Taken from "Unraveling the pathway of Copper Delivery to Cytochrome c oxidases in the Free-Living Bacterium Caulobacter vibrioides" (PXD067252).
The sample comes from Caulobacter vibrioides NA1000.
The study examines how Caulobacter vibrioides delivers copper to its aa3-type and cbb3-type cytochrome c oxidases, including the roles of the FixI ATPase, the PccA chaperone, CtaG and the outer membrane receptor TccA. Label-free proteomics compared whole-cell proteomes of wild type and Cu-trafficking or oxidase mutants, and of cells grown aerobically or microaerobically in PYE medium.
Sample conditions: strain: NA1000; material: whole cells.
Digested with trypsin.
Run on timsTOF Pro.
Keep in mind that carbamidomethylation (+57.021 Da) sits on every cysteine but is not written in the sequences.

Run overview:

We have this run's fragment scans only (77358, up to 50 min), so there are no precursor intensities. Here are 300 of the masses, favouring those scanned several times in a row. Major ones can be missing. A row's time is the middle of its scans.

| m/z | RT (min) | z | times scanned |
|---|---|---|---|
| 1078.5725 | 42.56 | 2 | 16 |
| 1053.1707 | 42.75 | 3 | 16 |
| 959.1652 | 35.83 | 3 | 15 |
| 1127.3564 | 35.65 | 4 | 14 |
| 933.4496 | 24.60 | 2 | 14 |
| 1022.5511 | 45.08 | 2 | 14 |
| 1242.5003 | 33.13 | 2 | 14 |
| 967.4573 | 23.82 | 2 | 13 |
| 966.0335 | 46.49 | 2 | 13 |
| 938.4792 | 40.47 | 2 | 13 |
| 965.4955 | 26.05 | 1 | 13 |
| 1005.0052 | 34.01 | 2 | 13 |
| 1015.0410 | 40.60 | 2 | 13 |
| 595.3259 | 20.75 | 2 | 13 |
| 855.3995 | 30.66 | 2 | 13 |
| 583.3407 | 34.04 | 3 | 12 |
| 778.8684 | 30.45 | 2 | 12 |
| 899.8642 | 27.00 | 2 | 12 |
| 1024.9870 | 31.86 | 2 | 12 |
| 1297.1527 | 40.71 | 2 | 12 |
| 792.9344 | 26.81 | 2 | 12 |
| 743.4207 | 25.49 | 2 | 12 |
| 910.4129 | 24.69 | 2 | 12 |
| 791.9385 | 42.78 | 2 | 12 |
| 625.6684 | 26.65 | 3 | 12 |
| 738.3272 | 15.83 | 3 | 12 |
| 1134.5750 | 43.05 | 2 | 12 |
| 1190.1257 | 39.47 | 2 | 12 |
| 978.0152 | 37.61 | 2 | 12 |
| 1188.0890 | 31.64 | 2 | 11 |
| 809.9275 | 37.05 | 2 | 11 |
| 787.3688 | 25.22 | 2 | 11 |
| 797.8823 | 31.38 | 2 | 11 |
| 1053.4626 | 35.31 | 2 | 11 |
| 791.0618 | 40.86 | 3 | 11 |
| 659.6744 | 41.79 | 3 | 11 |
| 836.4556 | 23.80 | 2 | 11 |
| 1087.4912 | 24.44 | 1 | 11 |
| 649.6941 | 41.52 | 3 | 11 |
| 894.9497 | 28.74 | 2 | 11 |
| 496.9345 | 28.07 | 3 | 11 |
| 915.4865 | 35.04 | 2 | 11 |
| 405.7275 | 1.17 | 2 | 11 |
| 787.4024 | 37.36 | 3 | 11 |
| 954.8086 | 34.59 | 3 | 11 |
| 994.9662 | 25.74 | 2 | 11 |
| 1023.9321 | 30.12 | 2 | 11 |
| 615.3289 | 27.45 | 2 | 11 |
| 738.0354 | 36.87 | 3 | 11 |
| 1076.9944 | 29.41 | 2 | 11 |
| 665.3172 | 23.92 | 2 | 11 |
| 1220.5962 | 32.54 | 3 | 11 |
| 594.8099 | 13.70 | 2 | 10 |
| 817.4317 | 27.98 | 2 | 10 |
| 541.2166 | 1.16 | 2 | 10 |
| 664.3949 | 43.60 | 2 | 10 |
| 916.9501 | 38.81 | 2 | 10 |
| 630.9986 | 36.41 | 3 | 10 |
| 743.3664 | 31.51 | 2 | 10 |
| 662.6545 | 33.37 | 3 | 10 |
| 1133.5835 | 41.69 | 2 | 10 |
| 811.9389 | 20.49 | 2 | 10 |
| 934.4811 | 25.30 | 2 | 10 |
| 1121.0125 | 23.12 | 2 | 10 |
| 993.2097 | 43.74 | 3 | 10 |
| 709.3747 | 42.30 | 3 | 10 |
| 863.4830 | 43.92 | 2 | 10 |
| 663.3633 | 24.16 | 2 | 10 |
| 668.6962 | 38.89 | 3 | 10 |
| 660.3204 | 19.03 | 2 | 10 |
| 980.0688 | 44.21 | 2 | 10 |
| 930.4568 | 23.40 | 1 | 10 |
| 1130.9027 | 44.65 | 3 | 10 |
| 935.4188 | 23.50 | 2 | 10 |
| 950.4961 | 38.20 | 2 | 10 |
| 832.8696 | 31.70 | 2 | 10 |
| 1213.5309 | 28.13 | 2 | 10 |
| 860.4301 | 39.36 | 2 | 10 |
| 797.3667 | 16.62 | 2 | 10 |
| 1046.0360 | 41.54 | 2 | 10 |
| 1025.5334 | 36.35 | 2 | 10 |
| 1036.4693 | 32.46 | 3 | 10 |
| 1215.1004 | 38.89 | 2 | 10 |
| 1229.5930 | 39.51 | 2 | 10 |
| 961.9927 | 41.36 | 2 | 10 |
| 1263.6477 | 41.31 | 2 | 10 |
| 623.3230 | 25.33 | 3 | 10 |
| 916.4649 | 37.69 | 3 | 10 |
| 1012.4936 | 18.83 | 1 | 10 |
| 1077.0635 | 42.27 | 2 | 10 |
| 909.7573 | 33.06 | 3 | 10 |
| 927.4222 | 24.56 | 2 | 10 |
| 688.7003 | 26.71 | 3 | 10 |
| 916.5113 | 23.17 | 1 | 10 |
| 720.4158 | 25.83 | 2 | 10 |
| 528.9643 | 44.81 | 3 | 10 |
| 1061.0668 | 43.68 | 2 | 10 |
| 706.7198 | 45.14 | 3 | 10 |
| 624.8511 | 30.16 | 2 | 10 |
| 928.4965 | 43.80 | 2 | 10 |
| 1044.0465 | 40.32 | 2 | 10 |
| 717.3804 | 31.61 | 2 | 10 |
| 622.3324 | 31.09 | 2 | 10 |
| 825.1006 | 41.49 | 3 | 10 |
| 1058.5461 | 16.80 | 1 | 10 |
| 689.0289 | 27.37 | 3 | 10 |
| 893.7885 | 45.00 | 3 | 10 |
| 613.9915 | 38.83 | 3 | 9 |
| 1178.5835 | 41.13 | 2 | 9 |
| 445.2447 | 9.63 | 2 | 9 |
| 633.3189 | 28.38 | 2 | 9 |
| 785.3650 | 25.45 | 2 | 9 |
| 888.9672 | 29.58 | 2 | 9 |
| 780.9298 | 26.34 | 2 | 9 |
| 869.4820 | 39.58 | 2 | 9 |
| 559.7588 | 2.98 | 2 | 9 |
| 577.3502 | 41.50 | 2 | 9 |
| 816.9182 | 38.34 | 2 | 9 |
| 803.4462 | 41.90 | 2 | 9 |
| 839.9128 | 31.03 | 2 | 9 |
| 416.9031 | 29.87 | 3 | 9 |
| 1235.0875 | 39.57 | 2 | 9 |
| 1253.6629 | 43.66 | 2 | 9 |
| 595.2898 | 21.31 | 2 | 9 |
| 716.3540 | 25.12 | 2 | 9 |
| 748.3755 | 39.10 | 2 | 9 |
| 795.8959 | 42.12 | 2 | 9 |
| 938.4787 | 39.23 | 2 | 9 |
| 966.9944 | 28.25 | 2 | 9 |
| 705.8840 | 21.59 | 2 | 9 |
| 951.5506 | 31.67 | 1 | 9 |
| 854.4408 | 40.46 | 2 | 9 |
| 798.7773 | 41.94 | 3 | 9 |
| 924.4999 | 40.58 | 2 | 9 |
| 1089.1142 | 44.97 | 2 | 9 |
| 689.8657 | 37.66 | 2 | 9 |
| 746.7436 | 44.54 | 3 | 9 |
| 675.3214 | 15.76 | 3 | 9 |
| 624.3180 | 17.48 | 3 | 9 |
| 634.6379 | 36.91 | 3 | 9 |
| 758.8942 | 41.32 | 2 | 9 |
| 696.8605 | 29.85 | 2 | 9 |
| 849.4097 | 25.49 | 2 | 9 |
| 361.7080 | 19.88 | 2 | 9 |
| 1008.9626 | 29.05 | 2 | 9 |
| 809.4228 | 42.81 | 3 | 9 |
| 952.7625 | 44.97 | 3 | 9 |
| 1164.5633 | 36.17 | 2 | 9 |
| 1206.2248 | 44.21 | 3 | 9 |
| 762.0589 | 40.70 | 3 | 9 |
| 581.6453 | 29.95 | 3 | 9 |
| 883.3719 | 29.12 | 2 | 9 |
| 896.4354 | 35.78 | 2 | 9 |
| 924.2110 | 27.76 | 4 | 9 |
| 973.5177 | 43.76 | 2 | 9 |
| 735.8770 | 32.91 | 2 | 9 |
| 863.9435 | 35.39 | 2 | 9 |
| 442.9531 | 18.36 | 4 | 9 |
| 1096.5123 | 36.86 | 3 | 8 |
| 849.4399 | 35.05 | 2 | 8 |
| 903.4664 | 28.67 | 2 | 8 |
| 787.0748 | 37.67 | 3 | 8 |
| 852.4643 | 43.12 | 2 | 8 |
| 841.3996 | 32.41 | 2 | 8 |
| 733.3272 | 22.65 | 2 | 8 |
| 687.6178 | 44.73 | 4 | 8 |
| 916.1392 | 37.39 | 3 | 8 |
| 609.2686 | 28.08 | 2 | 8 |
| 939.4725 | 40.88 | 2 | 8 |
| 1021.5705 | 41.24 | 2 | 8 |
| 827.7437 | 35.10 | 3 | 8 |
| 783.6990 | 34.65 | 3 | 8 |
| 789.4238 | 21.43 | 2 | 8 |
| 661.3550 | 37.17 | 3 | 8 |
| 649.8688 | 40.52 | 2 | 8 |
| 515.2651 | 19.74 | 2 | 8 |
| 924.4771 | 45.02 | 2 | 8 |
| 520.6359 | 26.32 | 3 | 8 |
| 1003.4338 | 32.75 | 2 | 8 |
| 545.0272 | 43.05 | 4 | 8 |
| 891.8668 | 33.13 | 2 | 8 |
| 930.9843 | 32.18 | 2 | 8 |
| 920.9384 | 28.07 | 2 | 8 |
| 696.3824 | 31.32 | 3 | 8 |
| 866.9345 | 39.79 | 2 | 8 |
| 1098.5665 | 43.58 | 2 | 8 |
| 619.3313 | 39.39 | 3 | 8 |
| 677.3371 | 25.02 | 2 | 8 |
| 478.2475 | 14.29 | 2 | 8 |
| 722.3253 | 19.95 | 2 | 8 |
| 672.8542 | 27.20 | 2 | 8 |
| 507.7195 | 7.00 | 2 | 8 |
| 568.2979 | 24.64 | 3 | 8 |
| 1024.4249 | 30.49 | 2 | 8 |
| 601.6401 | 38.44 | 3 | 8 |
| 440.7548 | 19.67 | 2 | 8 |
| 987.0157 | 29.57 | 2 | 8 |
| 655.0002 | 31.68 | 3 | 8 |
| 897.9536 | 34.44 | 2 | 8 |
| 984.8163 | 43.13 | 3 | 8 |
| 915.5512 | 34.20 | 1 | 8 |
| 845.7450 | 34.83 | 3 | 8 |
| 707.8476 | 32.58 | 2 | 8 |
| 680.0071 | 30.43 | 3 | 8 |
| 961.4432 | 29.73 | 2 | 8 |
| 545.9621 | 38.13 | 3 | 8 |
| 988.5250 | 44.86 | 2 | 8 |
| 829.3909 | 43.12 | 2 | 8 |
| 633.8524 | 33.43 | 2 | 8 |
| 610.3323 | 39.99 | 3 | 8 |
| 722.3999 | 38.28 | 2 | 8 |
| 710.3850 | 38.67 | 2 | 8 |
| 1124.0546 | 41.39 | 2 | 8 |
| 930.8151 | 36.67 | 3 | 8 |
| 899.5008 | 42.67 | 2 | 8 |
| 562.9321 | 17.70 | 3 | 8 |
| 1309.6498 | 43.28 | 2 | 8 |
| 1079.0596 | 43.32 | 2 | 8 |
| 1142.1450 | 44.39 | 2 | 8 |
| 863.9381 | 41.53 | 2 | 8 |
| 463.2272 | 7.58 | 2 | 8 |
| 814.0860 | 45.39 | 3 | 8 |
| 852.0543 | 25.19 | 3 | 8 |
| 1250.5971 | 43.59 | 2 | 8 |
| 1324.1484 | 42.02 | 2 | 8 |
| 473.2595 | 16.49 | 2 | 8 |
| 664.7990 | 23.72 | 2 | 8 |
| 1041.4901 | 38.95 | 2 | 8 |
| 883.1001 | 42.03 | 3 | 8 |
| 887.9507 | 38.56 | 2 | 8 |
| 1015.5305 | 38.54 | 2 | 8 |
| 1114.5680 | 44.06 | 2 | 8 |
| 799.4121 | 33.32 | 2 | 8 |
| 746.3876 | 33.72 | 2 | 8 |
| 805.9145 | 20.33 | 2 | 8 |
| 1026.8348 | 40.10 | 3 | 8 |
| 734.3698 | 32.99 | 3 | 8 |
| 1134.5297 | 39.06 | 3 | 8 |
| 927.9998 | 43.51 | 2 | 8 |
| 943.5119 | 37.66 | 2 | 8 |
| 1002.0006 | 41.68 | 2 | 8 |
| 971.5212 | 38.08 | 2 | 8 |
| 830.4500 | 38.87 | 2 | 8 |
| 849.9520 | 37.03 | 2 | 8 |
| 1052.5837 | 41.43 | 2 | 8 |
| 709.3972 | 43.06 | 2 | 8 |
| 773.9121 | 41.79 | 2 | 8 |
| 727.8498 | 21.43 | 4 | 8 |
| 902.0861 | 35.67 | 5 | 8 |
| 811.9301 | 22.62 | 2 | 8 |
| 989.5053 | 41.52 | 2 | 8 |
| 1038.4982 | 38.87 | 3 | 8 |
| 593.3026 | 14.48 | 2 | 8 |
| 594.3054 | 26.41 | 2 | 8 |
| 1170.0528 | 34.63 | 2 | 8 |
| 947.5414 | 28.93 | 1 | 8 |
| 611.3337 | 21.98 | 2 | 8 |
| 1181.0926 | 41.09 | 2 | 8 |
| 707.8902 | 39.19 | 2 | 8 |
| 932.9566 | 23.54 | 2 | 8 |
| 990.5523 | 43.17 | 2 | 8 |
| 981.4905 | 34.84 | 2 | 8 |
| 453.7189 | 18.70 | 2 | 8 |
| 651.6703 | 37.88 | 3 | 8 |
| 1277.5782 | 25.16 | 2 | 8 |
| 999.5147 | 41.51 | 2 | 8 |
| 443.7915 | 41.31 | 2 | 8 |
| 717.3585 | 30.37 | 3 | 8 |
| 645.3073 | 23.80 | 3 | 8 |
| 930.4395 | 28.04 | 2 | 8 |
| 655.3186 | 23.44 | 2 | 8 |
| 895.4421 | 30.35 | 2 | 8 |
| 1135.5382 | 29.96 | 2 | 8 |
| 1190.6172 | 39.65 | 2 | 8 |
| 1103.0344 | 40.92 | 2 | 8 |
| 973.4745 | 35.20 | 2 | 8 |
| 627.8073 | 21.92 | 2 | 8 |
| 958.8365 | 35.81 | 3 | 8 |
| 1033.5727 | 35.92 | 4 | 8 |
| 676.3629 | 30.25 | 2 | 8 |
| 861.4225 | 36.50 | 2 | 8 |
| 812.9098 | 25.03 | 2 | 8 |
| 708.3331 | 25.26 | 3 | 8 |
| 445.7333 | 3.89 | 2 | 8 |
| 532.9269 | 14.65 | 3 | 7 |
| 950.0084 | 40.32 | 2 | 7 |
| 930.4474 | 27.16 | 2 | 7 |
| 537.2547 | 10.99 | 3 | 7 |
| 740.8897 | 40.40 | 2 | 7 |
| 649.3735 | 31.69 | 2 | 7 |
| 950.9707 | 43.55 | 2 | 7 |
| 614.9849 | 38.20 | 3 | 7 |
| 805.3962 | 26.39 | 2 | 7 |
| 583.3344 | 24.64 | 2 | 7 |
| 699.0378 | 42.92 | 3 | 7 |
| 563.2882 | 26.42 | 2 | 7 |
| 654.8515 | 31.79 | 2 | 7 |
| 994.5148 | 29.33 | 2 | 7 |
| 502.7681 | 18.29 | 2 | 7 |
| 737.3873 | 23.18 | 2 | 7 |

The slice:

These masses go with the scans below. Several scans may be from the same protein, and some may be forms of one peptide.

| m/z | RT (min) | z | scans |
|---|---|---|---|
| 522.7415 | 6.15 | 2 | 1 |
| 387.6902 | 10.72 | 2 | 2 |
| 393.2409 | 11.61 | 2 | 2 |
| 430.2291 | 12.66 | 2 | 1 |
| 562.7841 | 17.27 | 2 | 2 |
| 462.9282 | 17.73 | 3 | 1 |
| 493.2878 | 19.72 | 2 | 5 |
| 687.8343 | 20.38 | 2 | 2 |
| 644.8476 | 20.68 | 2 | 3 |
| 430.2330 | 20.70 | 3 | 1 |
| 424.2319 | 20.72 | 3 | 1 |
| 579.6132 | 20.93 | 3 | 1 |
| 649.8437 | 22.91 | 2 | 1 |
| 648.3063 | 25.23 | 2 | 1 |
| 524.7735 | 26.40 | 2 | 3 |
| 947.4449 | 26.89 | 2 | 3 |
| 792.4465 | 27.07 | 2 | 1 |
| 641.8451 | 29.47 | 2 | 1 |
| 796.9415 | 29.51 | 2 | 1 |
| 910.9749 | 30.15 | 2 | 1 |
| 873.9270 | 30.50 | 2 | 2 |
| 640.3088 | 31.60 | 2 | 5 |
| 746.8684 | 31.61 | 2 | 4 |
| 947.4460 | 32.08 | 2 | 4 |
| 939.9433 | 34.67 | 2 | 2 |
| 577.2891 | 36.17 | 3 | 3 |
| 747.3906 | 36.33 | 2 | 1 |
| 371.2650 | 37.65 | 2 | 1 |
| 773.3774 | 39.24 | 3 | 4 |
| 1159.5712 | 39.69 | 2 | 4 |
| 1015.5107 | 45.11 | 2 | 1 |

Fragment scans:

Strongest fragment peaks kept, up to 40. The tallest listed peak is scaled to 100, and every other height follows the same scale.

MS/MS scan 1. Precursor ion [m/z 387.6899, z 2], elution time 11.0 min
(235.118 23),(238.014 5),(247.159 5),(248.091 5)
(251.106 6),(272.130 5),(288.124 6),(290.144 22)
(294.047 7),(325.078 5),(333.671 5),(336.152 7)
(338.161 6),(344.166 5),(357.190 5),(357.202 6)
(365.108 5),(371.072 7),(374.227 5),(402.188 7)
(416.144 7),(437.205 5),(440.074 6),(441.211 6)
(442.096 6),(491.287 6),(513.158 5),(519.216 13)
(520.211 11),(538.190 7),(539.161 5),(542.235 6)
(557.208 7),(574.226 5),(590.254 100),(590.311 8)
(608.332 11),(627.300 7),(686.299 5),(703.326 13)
Interpretation: ALANDDR 98%
From: Oligoendopeptidase F (B7Z12_08265, A0A258D7Q3)
Marked peaks: y5 (590.254); y2 (290.144); y4 (519.216); y6 (703.326); int ANDD (416.144); y4-18^2+ (251.106); y6-17 (686.299); y2-18 (272.130)

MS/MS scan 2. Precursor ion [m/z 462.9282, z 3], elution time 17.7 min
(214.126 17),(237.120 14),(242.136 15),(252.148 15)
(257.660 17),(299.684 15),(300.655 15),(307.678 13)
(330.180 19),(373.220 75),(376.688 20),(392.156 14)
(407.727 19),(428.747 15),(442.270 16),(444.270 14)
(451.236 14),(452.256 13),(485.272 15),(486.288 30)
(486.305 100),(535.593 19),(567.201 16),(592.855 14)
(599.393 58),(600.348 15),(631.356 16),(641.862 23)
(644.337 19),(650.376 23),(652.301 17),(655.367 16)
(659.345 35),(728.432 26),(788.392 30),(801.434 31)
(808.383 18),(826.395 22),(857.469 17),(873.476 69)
Interpretation: SGTRKEELITPR 99%
From: Transcription termination factor Rho (rho, A0A0H3CG88)
Marked peaks: y4 (486.305); y3 (373.220); y5 (599.393); b6 (659.345); b7 (788.392); y6 (728.432); y11^2+ (650.376); y11-17^2+ (641.862); b6^2+ (330.180); y7 (857.469); a6 (631.356); b8^2+ (451.236)

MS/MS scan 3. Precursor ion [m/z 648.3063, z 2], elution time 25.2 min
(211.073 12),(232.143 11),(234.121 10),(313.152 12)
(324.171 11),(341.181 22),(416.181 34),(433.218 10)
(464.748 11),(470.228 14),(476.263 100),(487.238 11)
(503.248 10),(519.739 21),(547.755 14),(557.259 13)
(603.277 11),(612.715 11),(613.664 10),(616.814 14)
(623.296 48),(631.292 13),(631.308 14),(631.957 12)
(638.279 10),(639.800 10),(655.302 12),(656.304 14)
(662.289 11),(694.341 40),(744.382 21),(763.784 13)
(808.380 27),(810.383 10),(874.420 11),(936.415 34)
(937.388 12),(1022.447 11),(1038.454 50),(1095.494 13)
Interpretation: TGVTENAM[Oxidation]PFGR 99%
From: N-succinylglutamate 5-semialdehyde dehydrogenase 2 (astD2, Q9A7W2)
Marked peaks: y4 (476.263); y9 (1038.454); y5 (623.296); y6 (694.341); int TENA (416.181); y7 (808.380); b4-18 (341.181); y7-64 (744.382); y9^2+ (519.739); b5-18 (470.228); b7-18 (655.302); y2 (232.143); precursor-17^2+ (639.800)

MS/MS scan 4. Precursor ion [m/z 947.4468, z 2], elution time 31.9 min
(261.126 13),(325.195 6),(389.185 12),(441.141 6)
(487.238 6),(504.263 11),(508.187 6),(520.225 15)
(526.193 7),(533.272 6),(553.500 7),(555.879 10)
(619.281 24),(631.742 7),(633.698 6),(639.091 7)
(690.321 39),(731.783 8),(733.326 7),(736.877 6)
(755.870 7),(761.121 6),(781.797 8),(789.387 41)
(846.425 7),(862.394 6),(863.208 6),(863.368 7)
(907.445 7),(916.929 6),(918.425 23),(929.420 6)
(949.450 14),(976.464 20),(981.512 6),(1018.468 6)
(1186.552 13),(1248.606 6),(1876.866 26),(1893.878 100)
Interpretation: M[Oxidation]IQMQTNLEVADNSGAR 99%
From: Large ribosomal subunit protein uL14 (rplN, B8H4E4)
Marked peaks: precursor (1893.878); y8 (789.387); y7 (690.321); y6 (619.281); y9 (918.425); b8 (976.464); b4 (520.225); b2 (261.126); b10-18 (1186.552); b3 (389.185); b7 (863.368)

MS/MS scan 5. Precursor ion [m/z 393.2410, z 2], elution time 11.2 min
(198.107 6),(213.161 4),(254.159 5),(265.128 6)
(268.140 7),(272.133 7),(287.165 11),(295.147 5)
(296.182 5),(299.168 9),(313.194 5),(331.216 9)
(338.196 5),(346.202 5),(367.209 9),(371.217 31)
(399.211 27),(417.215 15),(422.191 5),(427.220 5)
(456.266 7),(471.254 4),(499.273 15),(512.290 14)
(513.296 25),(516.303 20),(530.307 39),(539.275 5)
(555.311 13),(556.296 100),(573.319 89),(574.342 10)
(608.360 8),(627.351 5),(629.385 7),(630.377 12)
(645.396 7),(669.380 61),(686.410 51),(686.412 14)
Interpretation: VLGGAGRR 99%
From: Large ribosomal subunit protein uL14 (rplN, B8H4E4)
Marked peaks: y6-17 (556.296); y6 (573.319); y7-17 (669.380); y7 (686.410); y3-17 (371.217); y5 (516.303); y5-17 (499.273); y6^2+ (287.165); y2 (331.216); b2 (213.161)

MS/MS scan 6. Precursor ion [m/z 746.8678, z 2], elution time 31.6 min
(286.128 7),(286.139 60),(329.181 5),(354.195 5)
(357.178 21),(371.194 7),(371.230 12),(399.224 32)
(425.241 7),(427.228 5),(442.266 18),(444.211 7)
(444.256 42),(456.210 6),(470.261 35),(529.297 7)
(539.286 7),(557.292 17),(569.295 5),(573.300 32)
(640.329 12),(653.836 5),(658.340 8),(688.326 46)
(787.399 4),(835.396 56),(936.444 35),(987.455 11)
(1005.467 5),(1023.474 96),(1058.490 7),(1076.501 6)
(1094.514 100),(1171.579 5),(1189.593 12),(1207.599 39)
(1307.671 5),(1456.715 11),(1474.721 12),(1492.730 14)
Interpretation: GEVIASTFDEPATR 99%
From: Transcription termination factor Rho (rho, A0A0H3CG88)
Marked peaks: y10 (1094.514); y9 (1023.474); b3 (286.139); y7 (835.396); y6 (688.326); y4 (444.256); y11 (1207.599); y8 (936.444); b5 (470.261); y5 (573.300); b4 (399.224); a5 (442.266); b6 (557.292); precursor (1492.730); b7-18 (640.329); a4 (371.230); y11-18 (1189.593); b7 (658.340); b6-18 (539.286); a6 (529.297); y10-18 (1076.501); y9-18 (1005.467); y12^2+ (653.836); y4-17 (427.228); b8-18 (787.399)

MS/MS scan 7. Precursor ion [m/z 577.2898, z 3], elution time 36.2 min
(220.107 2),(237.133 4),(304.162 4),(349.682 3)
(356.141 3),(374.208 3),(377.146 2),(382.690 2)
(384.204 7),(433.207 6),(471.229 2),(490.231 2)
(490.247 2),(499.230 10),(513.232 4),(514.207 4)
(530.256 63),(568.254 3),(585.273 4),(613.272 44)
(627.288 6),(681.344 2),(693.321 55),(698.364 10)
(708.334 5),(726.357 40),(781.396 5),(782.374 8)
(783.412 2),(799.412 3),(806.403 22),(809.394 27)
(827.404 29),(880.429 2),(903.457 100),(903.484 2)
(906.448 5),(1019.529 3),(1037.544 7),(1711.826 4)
Interpretation: VHFDNLTPLYPEER 99%
From: Transcription termination factor Rho (rho, A0A0H3CG88)
Marked peaks: y7 (903.457); y4 (530.256); y5 (693.321); b5 (613.272); b6 (726.357); b7 (827.404); b7-18 (809.394); y6 (806.403); b4 (499.230); a6 (698.364); b9 (1037.544); b3 (384.204); y3 (433.207); b8-18 (906.448); y2 (304.162); b2 (237.133); y4-17 (513.232); int HFDN (514.207); int PLY (374.208); a7 (799.412); b9-18 (1019.529); int FDN (377.146); int FDNL (490.231)

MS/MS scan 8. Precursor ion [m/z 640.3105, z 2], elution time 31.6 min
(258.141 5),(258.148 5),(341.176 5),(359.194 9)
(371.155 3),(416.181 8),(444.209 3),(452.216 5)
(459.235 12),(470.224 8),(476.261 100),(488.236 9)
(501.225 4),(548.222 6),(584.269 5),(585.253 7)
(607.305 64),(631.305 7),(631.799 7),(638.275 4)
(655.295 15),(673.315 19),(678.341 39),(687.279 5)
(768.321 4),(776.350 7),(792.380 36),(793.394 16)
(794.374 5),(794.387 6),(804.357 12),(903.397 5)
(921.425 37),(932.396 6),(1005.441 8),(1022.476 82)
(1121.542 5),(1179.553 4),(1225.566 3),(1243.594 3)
Relative to scan 3, the neutral mass is about 15.99 Da lighter. Recurring here: that scan's y4. Moved by the same mass: scan 3's y5 to 607.305, y6 to 678.341, y7 to 792.380, y9 to 1022.476.
Interpretation: TGVTENAMPFGR 99%
From: N-succinylglutamate 5-semialdehyde dehydrogenase 2 (astD2, Q9A7W2)
Marked peaks: y4 (476.261); y9 (1022.476); y5 (607.305); y6 (678.341); y8 (921.425); y7 (792.380); b7 (673.315); b8 (804.357); y4-17 (459.235); b5 (488.236); b4 (359.194); b5-18 (470.224); int TENA (416.181); y9-17 (1005.441); b6-17 (585.253); precursor-17^2+ (631.799); precursor-18^2+ (631.305); y8-18^2+ (452.216); b3 (258.148); b6-18 (584.269); y10 (1121.542); int VTEN (444.209)

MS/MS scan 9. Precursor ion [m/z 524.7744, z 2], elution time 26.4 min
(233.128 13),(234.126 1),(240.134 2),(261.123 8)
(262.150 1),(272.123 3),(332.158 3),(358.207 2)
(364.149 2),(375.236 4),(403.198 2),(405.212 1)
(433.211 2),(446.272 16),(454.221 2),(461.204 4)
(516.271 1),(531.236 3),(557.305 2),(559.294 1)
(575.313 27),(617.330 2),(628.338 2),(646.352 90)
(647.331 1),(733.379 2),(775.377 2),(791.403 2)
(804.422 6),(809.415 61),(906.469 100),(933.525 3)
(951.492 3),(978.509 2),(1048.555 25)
Interpretation: AAPYAEALSR 99%
From: N-succinylglutamate 5-semialdehyde dehydrogenase 2 (astD2, Q9A7W2)
Marked peaks: y8 (906.469); y6 (646.352); y7 (809.415); y5 (575.313); y4 (446.272); int PY-28 (233.128); int PY (261.123); int PYAE (461.204); y3 (375.236); int APY (332.158); int AEA (272.123); y5-18 (557.305); y7-18 (791.403); b4 (403.198); y6-18 (628.338); int YAE (364.149); y3-17 (358.207); b3 (240.134); y7^2+ (405.212); y2 (262.150)

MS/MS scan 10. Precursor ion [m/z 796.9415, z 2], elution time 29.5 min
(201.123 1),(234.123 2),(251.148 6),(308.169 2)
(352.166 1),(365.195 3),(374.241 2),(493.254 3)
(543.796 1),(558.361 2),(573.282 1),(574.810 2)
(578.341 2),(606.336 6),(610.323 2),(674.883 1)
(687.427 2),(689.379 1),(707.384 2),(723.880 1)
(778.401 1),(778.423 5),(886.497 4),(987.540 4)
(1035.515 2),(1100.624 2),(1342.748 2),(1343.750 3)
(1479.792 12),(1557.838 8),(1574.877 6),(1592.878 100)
Interpretation: LHGGQLTAEQIAGVAK 99%
From: PadR-family transcriptional regulator (CCNA_03805, A0A0H3CG28)
Marked peaks: precursor (1592.878); y15 (1479.792); b2 (251.148); b6 (606.336); b8 (778.423); y10 (987.540); y9 (886.497); b5 (493.254); b4 (365.195); y14 iso1 (1343.750); a6 (578.341); b3 (308.169); y4 (374.241); y11 (1100.624); y6 (558.361); y14 (1342.748); b12^2+ (610.323); b7 (707.384); b11^2+ (574.810); b10 (1035.515); b7-18 (689.379); y2-17 (201.123); b15^2+ (723.880)

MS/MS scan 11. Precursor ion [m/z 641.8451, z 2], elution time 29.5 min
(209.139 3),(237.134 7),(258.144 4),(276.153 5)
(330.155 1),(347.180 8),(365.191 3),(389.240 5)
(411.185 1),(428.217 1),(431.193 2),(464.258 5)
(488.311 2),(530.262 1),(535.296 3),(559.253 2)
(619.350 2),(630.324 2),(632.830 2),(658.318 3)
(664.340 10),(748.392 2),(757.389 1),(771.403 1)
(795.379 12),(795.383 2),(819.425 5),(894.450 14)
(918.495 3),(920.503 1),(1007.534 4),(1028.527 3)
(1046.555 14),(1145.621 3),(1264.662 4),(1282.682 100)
Interpretation: HVQVAEMVIEK 99%
From: Transcription termination factor Rho (rho, A0A0H3CG88)
Marked peaks: precursor (1282.682); y9 (1046.555); b8 (894.450); b6 (664.340); b3-18 (347.180); b2 (237.134); y2 (276.153); b4 (464.258); y3 (389.240); y7 (819.425); y2-18 (258.144); b9 (1007.534); y8 (918.495); b3 (365.191); y10 (1145.621); a2 (209.139); y9-18 (1028.527); b5 (535.296); y5 (619.350); precursor-18^2+ (632.830); y4 (488.311); y6 (748.392); b7 (795.383); int VAEM (431.193); int QVAE (428.217)

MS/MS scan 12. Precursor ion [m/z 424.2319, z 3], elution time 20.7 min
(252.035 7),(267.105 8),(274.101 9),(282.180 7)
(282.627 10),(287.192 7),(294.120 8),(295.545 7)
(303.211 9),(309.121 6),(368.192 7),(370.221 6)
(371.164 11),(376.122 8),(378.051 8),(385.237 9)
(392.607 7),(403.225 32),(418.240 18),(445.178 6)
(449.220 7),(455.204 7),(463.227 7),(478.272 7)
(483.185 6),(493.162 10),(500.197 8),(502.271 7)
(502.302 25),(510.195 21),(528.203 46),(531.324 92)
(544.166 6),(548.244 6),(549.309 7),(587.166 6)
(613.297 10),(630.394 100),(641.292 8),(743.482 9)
Interpretation: GT[Dehydrated]GNSEIVLDRK 20%; GTGNS[Dehydrated]EIVLDRK 10%; GTGNSE[Dehydrated]IVLDRK 5%; something unlisted 65%
Too few site-determining ions to place the modification firmly.
From: Transcription termination factor Rho (rho, A0A0H3CG88), if the peptide is right
Marked peaks, assuming the first: y5 (630.394); y4 (531.324); b6 (528.203); b6-18 (510.195); y3 (418.240); a7 (613.297); y2 (303.211); y6 (743.482); b7 (641.292); b4-18 (294.120)

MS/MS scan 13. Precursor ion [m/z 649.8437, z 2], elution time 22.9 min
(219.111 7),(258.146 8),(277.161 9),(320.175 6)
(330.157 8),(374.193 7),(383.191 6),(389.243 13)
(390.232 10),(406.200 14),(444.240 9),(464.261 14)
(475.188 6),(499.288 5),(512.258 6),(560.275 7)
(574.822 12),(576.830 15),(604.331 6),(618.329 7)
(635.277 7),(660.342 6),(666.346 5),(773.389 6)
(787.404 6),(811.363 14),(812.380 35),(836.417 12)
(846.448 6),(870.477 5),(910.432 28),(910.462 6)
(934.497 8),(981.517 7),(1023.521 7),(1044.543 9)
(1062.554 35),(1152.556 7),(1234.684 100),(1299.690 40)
Against scan 11, the neutral mass is about 16.00 Da heavier. Recurring here: that scan's b4 and y3. Moved by the same mass: that scan's b7 to 811.363, b8 to 910.432, b9 to 1023.521, y8 to 934.497, y9 to 1062.554.
Interpretation: HVQVAEM[Oxidation]VIEK 99%
From: Transcription termination factor Rho (rho, A0A0H3CG88)
Marked peaks: y9 (1062.554); b8 (910.432); b7 (811.363); b7^2+ (406.200); b4 (464.261); y3 (389.243); y9-18 (1044.543); y8 (934.497); y2-18 (258.146); y5-17 (618.329); b9 (1023.521); b10 (1152.556); b8-64 (846.448)

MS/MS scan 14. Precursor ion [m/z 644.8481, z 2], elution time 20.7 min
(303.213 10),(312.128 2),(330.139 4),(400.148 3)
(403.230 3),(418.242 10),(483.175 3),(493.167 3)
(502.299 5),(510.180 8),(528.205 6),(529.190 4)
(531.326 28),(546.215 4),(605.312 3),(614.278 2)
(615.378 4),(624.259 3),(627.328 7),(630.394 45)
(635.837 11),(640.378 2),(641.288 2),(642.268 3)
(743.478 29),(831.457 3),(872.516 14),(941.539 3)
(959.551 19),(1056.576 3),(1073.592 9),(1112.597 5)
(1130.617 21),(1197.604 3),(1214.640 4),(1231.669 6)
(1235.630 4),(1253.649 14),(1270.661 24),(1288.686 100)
Interpretation: GTGNSEIVLDRK 99%
From: Transcription termination factor Rho (rho, A0A0H3CG88)
Marked peaks: precursor (1288.686); y5 (630.394); y6 (743.478); y4 (531.326); y10 (1130.617); y8 (959.551); y7 (872.516); precursor-18^2+ (635.837); y2 (303.213); y3 (418.242); y9 (1073.592); y11 (1231.669); b6-18 (528.205); y10-18 (1112.597); y11-17 (1214.640); b6 (546.215); b6-17 (529.190); b4 (330.139); y8-18 (941.539); b7-17 (642.268); b5-17 (400.148); y9-17 (1056.576); b4-18 (312.128); b7-18 (641.288)

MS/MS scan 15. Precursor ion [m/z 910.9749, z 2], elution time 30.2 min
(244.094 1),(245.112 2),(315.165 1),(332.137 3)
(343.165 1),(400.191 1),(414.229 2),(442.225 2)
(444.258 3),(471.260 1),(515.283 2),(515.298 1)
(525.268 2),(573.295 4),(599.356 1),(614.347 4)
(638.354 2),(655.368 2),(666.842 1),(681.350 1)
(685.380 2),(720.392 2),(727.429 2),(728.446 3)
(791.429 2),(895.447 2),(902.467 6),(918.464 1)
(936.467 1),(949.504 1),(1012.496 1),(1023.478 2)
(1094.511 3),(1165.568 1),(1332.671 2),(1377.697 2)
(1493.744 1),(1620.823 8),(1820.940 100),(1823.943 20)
Relative to scan 6, this peptide measures about 328.21 Da heavier. Recurring here: scan 6's y4, y5, y9 and y10. Moved by the same mass: that scan's b3 to 614.347 (b6 here), b4 to 727.429 (b7 here).
Interpretation: TVKGEVIASTFDEPATR 90%
From: Transcription termination factor Rho (rho, A0A0H3CG88)
Marked peaks: precursor (1820.940); y15 (1620.823); precursor-17^2+ (902.467); b6 (614.347); y5 (573.295); y10 (1094.511); y4 (444.258); b7 (727.429); y9 (1023.478); b5 (515.283); b13 (1377.697)

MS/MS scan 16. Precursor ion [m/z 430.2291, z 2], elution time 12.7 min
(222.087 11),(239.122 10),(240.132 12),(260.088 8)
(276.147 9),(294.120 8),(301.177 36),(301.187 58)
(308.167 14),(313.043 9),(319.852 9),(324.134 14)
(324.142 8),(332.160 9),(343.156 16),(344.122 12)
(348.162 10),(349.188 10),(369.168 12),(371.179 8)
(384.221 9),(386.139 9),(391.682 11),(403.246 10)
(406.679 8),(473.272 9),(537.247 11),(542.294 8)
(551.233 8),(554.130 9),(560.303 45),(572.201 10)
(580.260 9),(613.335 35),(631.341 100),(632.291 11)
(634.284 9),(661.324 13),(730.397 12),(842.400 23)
Interpretation: EVASATPGK 99%
From: N-succinylglutamate 5-semialdehyde dehydrogenase 2 (astD2, Q9A7W2)
Marked peaks: y7 (631.341); y3 (301.187); y6 (560.303); y7-18 (613.335); y4-18 (384.221); y5 (473.272); y6-18 (542.294)

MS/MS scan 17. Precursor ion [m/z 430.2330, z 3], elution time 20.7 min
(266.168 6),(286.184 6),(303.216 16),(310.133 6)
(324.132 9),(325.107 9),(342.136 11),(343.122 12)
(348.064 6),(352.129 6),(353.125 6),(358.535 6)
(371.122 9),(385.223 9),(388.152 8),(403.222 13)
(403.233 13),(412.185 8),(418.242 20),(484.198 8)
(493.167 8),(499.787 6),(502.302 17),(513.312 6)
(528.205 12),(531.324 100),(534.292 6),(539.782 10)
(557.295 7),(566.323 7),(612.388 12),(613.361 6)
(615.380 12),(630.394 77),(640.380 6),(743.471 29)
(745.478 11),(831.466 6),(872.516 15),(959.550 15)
The same neutral mass as scan 14, in a different charge state and at about the same time. Recurring here: scan 14's y2, y3, y4, y5, y6, y7 and y8.
Interpretation: GTGNSEIVLDRK 99%
From: Transcription termination factor Rho (rho, A0A0H3CG88)
Marked peaks: y4 (531.324); y5 (630.394); y6 (743.471); y3 (418.242); y2 (303.216); y8 (959.550); y7 (872.516); y5-18 (612.388); b6-18 (528.205); y10-17^2+ (557.295); y2-17 (286.184); y9^3+ (358.535); y5-17 (613.361); y4^2+ (266.168); y4-18 (513.312)

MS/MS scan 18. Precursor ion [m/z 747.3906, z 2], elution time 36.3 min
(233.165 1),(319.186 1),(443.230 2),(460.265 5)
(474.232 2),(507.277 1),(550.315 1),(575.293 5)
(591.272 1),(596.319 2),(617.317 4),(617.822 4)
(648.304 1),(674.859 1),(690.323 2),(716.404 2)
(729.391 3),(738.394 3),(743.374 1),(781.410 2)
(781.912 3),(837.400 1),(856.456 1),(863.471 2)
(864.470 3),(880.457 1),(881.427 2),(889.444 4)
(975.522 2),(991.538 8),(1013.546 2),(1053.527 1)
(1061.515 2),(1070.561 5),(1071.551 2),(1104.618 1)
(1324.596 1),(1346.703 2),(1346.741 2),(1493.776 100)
Interpretation: FIYGPLLDDRER 99%
From: a variant or close relative of Oligoendopeptidase F (B7Z12_08265, A0A258D7Q3)
Marked peaks: precursor (1493.776); y4 (575.293); y3 (460.265); y9 (1070.561); y10^2+ iso1 (617.822); y10^2+ (617.317); precursor-18^2+ (738.394); y5 (690.323); y11 (1346.703); y3-17 (443.230); y8 (1013.546); y8^2+ (507.277); y9-17 (1053.527); a2 (233.165)

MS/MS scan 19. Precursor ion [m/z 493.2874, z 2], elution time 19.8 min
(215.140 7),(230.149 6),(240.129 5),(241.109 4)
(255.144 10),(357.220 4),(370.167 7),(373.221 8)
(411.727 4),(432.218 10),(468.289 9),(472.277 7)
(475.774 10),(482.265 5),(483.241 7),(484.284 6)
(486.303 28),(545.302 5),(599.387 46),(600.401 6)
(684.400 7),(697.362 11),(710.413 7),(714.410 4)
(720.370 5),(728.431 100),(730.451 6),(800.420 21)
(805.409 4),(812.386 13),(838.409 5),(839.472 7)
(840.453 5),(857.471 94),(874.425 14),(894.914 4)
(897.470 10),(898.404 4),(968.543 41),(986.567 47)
Against scan 2, the neutral mass is about 401.20 Da lighter. Shared peaks include that scan's y3, y4, y5, y6 and y7.
Interpretation: KEELITPR 99%
From: Transcription termination factor Rho (rho, A0A0H3CG88)
Marked peaks: y6 (728.431); y7 (857.471); y5 (599.387); y4 (486.303); y2-17 (255.144); y4-18 (468.289); y3 (373.221); y6-18 (710.413); b4-17 (483.241); int IT (215.140); precursor-18^2+ (484.284); a2 (230.149); b4-18 (482.265); y7-17 (840.453); b6 (714.410)

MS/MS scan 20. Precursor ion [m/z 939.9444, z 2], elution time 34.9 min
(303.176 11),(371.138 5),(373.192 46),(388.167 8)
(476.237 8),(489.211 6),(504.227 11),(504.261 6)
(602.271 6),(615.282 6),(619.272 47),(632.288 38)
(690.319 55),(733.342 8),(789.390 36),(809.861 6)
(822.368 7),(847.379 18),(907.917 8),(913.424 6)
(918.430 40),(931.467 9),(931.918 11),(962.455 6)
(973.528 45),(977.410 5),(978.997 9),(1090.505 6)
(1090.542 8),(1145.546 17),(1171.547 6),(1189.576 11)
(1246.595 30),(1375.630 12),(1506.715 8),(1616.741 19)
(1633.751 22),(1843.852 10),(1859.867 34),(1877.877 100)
Interpretation: MIQMQTNLEVADNSGAR selected as M+1 90%
From: Large ribosomal subunit protein uL14 (rplN, B8H4E4)
Marked peaks: precursor (1877.877); y7 (690.319); y6 (619.272); b3 (373.192); y9 (918.430); b5 (632.288); y8 (789.390); y12 (1246.595); y15 (1633.751); y15-17 (1616.741); b7 (847.379); y11 (1145.546); b4 (504.227); y3 (303.176); int QMQ (388.167); b6 (733.342); a4 (476.237); b10-17 (1171.547); y5 (504.261); int QMQT (489.211); y12-17^2+ (615.282)

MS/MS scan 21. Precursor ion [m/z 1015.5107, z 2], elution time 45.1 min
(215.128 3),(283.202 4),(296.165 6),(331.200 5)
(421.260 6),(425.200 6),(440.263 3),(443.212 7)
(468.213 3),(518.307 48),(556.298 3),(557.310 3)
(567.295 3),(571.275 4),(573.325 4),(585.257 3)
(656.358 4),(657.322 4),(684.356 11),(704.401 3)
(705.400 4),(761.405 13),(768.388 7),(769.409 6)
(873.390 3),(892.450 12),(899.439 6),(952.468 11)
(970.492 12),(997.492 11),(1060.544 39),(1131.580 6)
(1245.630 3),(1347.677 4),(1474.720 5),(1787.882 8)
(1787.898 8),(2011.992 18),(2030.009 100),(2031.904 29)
Interpretation: ELAELQTNAPAMGWPFVR 99%
From: Oligoendopeptidase F (B7Z12_08265, A0A258D7Q3)
Marked peaks: precursor (2030.009); y4 (518.307); y9 (1060.544); y6 (761.405); b9 (970.492); y7 (892.450); b6 (684.356); b9-18 (952.468); y16 (1787.898); b4 (443.212); b7-17 (768.388); b4-18 (425.200); y10 (1131.580); b8 (899.439); b3-18 (296.165); y3 (421.260); y13 (1474.720); a6 (656.358); y5 (704.401); y11 (1245.630); b5 (556.298)

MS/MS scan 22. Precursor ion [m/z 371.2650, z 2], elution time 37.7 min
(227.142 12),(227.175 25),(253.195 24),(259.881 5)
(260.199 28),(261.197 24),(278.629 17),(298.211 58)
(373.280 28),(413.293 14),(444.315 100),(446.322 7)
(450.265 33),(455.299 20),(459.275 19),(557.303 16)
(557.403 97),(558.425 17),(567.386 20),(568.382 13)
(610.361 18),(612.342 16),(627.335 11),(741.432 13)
Interpretation: ALIALIK 65%; something unlisted 35%
From: a variant or close relative of Oligoendopeptidase F (B7Z12_08265, A0A258D7Q3), if the peptide is right
Marked peaks: y4 (444.315); y5 (557.403); b3 (298.211); y2 (260.199); y3 (373.280); int LI (227.175)

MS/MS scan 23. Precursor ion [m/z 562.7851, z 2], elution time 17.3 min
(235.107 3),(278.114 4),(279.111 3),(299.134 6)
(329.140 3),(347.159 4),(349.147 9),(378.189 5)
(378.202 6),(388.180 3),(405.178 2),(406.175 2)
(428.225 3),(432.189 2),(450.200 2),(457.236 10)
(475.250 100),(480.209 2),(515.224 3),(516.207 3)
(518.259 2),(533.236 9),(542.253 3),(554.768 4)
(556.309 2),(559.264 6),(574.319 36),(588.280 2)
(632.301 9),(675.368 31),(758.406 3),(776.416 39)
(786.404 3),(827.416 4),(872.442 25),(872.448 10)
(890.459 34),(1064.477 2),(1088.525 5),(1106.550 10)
Interpretation: AYNTTVPSSGK 99%
From: Transcription termination factor Rho (rho, A0A0H3CG88)
Marked peaks: y5 (475.250); y8 (776.416); y6 (574.319); y9 (890.459); y7 (675.368); y9-18 (872.448); y5-18 (457.236); b6-18 (632.301); b3 (349.147); b5-18 (533.236); y4 (378.202); int YN (278.114); y8-18 (758.406); b2 (235.107); b4 (450.200); y6-18 (556.309); y10-18^2+ (518.259); int YNTT (480.209); b4-18 (432.189)

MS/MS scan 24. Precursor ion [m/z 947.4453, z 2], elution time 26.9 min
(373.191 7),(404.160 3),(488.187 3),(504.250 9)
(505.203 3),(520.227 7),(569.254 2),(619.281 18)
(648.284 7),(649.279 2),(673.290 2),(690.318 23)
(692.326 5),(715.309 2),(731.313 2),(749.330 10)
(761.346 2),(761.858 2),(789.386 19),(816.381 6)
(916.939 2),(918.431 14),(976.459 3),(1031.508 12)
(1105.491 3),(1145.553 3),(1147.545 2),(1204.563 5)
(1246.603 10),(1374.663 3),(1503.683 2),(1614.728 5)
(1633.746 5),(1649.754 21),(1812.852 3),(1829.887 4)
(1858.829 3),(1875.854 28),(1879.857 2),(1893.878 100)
Same precursor as scan 4, but 5 min earlier. A modification may sit on another residue here, which would move the fragments between the two sites. Recurring here: scan 4's b4, b8, y6, y7, y8 and y9.
Interpretation: MIQM[Oxidation]QTNLEVADNSGAR 99%
From: Large ribosomal subunit protein uL14 (rplN, B8H4E4)
Marked peaks: precursor (1893.878); y7 (690.318); y15 (1649.754); y8 (789.386); y6 (619.281); y9 (918.431); y10 (1031.508); y12 (1246.603); b6 (749.330); y5 (504.250); b4 (520.227); b3 (373.191); b5 (648.284); y15-18^2+ (816.381); b10 (1204.563); int QM[Oxidation]Q (404.160); b8 (976.459); b9 (1105.491); y13 (1374.663); y11 (1145.553); y14-18 (1503.683); b6-18 (731.313); y7-17 (673.290); y14^2+ (761.346)

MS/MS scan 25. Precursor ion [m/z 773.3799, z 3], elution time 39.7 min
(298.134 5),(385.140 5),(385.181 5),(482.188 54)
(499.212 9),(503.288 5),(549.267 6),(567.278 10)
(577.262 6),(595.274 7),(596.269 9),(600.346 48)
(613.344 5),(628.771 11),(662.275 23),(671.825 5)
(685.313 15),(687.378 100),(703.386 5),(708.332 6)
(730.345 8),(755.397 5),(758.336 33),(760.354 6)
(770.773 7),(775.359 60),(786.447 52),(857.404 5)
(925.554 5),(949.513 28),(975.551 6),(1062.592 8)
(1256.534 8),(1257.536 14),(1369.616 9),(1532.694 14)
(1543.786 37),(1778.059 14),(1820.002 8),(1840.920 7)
Interpretation: SPEANYLPGPDDIYVSPSQIR 90%
From: Transcription termination factor Rho (rho, A0A0H3CG88)
Marked peaks: y6 (687.378); b7 (775.359); b5-17 (482.188); y7 (786.447); y5 (600.346); y14 (1543.786); b7-17 (758.336); y8 (949.513); b6 (662.275); b14 (1532.694); b5 (499.212); b13 (1369.616); b12 (1256.534); y9 (1062.592); int PGPDDI (595.274); y4 (503.288)

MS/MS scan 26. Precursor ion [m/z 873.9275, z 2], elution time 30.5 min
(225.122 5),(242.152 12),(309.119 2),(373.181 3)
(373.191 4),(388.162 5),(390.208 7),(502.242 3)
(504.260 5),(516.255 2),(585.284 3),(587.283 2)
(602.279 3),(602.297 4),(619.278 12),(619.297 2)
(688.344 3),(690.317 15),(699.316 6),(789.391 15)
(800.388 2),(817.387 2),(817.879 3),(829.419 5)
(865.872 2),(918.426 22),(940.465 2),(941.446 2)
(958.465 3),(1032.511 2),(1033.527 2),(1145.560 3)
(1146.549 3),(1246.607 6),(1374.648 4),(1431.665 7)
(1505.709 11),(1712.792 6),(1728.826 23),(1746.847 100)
Compared with scan 24, this peptide measures about 147.04 Da lighter. The peaks in common include scan 24's y5, y6, y7, y8, y9, y11, y12 and y13. Moved by the same mass: scan 24's b4 to 373.191 (b3 here), b6 to 602.297 (b5 here), b8 to 829.419 (b7 here), b9 to 958.465 (b8 here).
Interpretation: IQMQTNLEVADNSGAR 99%
From: Large ribosomal subunit protein uL14 (rplN, B8H4E4)
Marked peaks: precursor (1746.847); y9 (918.426); y8 (789.391); y7 (690.317); y6 (619.278); b2 (242.152); y14 (1505.709); y4 (390.208); y12 (1246.607); b6-17 (699.316); b7 (829.419); b2-17 (225.122); y5 (504.260); b3 (373.191); y13 (1374.648); b5 (602.297); b8 (958.465); y4-17 (373.181); y11 (1145.560); y15^2+ (817.387); b8-18 (940.465); b8-17 (941.446); y10^2+ (516.255)

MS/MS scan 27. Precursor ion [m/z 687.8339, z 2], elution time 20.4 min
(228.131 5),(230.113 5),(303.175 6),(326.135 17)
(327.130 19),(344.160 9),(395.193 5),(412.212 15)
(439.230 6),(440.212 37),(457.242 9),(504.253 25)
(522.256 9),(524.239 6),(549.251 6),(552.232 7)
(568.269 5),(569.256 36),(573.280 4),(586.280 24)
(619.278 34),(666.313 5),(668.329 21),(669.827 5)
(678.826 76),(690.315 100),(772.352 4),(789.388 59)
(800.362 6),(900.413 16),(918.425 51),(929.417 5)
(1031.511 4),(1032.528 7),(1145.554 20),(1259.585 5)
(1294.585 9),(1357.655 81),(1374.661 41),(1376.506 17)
Against scan 26, this peptide measures about 372.19 Da lighter. Shared peaks include scan 26's y5, y6, y7, y8, y9 and y11. Moved by the same mass: that scan's b5 to 230.113 (b2 here), b7 to 457.242 (b4 here), b8 to 586.280 (b5 here).
Interpretation: QTNLEVADNSGAR 99%
From: Large ribosomal subunit protein uL14 (rplN, B8H4E4)
Marked peaks: y7 (690.315); precursor-18^2+ (678.826); y8 (789.388); y9 (918.425); precursor (1374.661); b4-17 (440.212); b5-17 (569.256); y6 (619.278); y5 (504.253); b5 (586.280); b6-17 (668.329); y11 (1145.554); b3-17 (327.130); y9-18 (900.413); b4 (457.242); b3 (344.160); y3 (303.175); b4-18 (439.230); b2 (230.113); y8^2+ (395.193); b5-18 (568.269); y11^2+ (573.280); y8-17 (772.352); y10 (1031.511)

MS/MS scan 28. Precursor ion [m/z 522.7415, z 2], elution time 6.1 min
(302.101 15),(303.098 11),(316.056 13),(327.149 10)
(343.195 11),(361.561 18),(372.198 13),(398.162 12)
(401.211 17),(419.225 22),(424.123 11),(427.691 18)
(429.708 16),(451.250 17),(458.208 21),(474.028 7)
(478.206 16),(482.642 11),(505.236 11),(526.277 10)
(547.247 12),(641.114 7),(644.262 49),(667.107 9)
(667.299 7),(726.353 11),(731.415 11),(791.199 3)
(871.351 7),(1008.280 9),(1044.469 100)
Interpretation: ADDARDPER 90%
From: Oligoendopeptidase F (B7Z12_08265, A0A258D7Q3)
Marked peaks: precursor (1044.469); b6 (644.262); y3 (401.211); y7^2+ (429.708); y8-18^2+ (478.206); b3 (302.101); y6^2+ (372.198); y6-17 (726.353)

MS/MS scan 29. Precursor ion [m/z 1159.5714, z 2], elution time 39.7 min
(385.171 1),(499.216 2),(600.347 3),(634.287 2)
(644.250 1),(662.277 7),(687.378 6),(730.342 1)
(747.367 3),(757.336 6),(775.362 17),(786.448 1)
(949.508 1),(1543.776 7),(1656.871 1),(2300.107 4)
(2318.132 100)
The same neutral mass as scan 25, in a different charge state and at about the same time. The peaks in common include scan 25's b5, b6, b7, y5, y6, y7, y8 and y14.
Interpretation: SPEANYLPGPDDIYVSPSQIR 90%
From: Transcription termination factor Rho (rho, A0A0H3CG88)
Marked peaks: precursor (2318.132); b7 (775.362); y14 (1543.776); b6 (662.277); y6 (687.378); y5 (600.347); a7 (747.367); b5 (499.216); a6 (634.287); b4 (385.171); y8 (949.508); y15 (1656.871); y7 (786.448)

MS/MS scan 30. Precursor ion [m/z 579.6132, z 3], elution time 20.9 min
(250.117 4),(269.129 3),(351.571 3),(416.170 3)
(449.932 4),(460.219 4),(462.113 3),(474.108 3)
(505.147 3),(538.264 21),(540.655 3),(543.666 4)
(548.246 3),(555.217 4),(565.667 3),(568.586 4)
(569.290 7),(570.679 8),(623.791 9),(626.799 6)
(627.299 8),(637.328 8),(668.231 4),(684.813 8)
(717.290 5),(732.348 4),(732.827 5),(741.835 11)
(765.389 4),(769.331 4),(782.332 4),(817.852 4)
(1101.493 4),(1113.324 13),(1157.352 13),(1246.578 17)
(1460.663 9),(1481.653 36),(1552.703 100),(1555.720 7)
Interpretation: ALANDDRSEQVEAYR 99%
From: a variant or close relative of Oligoendopeptidase F (B7Z12_08265, A0A258D7Q3)
Marked peaks: y13 (1552.703); y12 (1481.653); y4 (538.264); y5 (637.328); y10^2+ iso1 (627.299); y9^2+ (569.290); y10^2+ (626.799); y12-17^2+ (732.827); y6 (765.389)

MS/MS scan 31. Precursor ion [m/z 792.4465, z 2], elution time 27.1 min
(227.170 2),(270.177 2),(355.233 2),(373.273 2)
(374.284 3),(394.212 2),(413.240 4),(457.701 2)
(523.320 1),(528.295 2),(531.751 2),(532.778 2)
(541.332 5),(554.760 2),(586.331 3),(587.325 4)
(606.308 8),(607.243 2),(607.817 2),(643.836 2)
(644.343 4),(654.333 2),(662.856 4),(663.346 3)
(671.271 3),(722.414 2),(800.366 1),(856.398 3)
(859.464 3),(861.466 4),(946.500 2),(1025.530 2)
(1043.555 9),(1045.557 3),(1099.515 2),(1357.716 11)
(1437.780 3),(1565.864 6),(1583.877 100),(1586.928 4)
Interpretation: LIADKPSHGYELIK 99%
From: PadR-family transcriptional regulator (CCNA_03805, A0A0H3CG28)
Marked peaks: precursor (1583.877); y12 (1357.716); y9 (1043.555); b11^2+ (606.308); b5 (541.332); b4 (413.240); b12^2+ (662.856); y10^2+ (586.331); b13 (1437.780); y7 (859.464); y8 (946.500); b12-17^2+ (654.333); y6 (722.414); y11^2+ (643.836); b10-18^2+ (532.778); y9-18 (1025.530); b5-18 (523.320)

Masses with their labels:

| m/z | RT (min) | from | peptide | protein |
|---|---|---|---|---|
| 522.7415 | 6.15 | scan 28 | ADDARDPER | Oligoendopeptidase F (A0A258D7Q3) |
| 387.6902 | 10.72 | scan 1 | ALANDDR | Oligoendopeptidase F (A0A258D7Q3) |
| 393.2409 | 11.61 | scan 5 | VLGGAGRR | rplN |
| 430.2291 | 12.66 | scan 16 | EVASATPGK | astD2 |
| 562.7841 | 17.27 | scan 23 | AYNTTVPSSGK | rho |
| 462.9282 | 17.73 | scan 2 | SGTRKEELITPR | rho |
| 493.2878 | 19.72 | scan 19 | KEELITPR | rho |
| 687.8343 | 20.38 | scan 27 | QTNLEVADNSGAR | rplN |
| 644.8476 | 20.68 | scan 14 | GTGNSEIVLDRK | rho |
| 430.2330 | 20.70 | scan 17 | GTGNSEIVLDRK | rho |
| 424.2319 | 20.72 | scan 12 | GT[Dehydrated]GNSEIVLDRK (only a guess) | rho, if the peptide is right |
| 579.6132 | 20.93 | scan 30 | ALANDDRSEQVEAYR | a variant or close relative of Oligoendopeptidase F (A0A258D7Q3) |
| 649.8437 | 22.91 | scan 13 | HVQVAEM[Oxidation]VIEK | rho |
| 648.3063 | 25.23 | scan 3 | TGVTENAM[Oxidation]PFGR | astD2 |
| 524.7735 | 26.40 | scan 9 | AAPYAEALSR | astD2 |
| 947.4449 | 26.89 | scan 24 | MIQM[Oxidation]QTNLEVADNSGAR | rplN |
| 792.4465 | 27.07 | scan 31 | LIADKPSHGYELIK | PadR-family transcriptional regulator (A0A0H3CG28) |
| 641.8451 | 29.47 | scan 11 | HVQVAEMVIEK | rho |
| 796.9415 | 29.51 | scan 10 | LHGGQLTAEQIAGVAK | PadR-family transcriptional regulator (A0A0H3CG28) |
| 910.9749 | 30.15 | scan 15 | TVKGEVIASTFDEPATR | rho |
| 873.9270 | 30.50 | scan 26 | IQMQTNLEVADNSGAR | rplN |
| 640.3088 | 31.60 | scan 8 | TGVTENAMPFGR | astD2 |
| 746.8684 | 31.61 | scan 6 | GEVIASTFDEPATR | rho |
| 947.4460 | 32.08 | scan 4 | M[Oxidation]IQMQTNLEVADNSGAR | rplN |
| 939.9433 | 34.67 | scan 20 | MIQMQTNLEVADNSGAR selected as M+1 | rplN |
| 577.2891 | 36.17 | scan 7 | VHFDNLTPLYPEER | rho |
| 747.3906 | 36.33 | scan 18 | FIYGPLLDDRER | a variant or close relative of Oligoendopeptidase F (A0A258D7Q3) |
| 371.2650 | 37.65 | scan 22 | ALIALIK (uncertain) | a variant or close relative of Oligoendopeptidase F (A0A258D7Q3), if the peptide is right |
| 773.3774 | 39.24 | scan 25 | SPEANYLPGPDDIYVSPSQIR | rho |
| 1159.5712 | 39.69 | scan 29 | SPEANYLPGPDDIYVSPSQIR | rho |
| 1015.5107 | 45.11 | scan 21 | ELAELQTNAPAMGWPFVR | Oligoendopeptidase F (A0A258D7Q3) |

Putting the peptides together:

- Scans 1, 18, 21, 28 and 30: 5 peptides of Oligoendopeptidase F (B7Z12_08265, A0A258D7Q3) or of its close relatives. Scan 22 may belong here too.
- Scans 2, 6, 7, 11, 13, 14, 15, 17, 19, 23, 25 and 29: 9 peptides of Transcription termination factor Rho (rho, A0A0H3CG88). These scans cover residues 126-146, 190-203, 281-308, 332-342, 396-407 and 422-433 of its 477 residues. Scan 12 may belong here too.
- Scans 3, 8, 9 and 16: 3 peptides of N-succinylglutamate 5-semialdehyde dehydrogenase 2 (astD2, Q9A7W2). These scans cover residues 78-87, 118-129 and 334-342 of its 485 residues.
- Scans 4, 5, 20, 24, 26 and 27: 4 peptides of Large ribosomal subunit protein uL14 (rplN, B8H4E4). These scans cover residues 1-17 and 24-31 of its 122 residues.
- Scans 10 and 31: 2 peptides of PadR-family transcriptional regulator (CCNA_03805, A0A0H3CG28). These scans cover residues 57-70 and 165-180 of its 192 residues.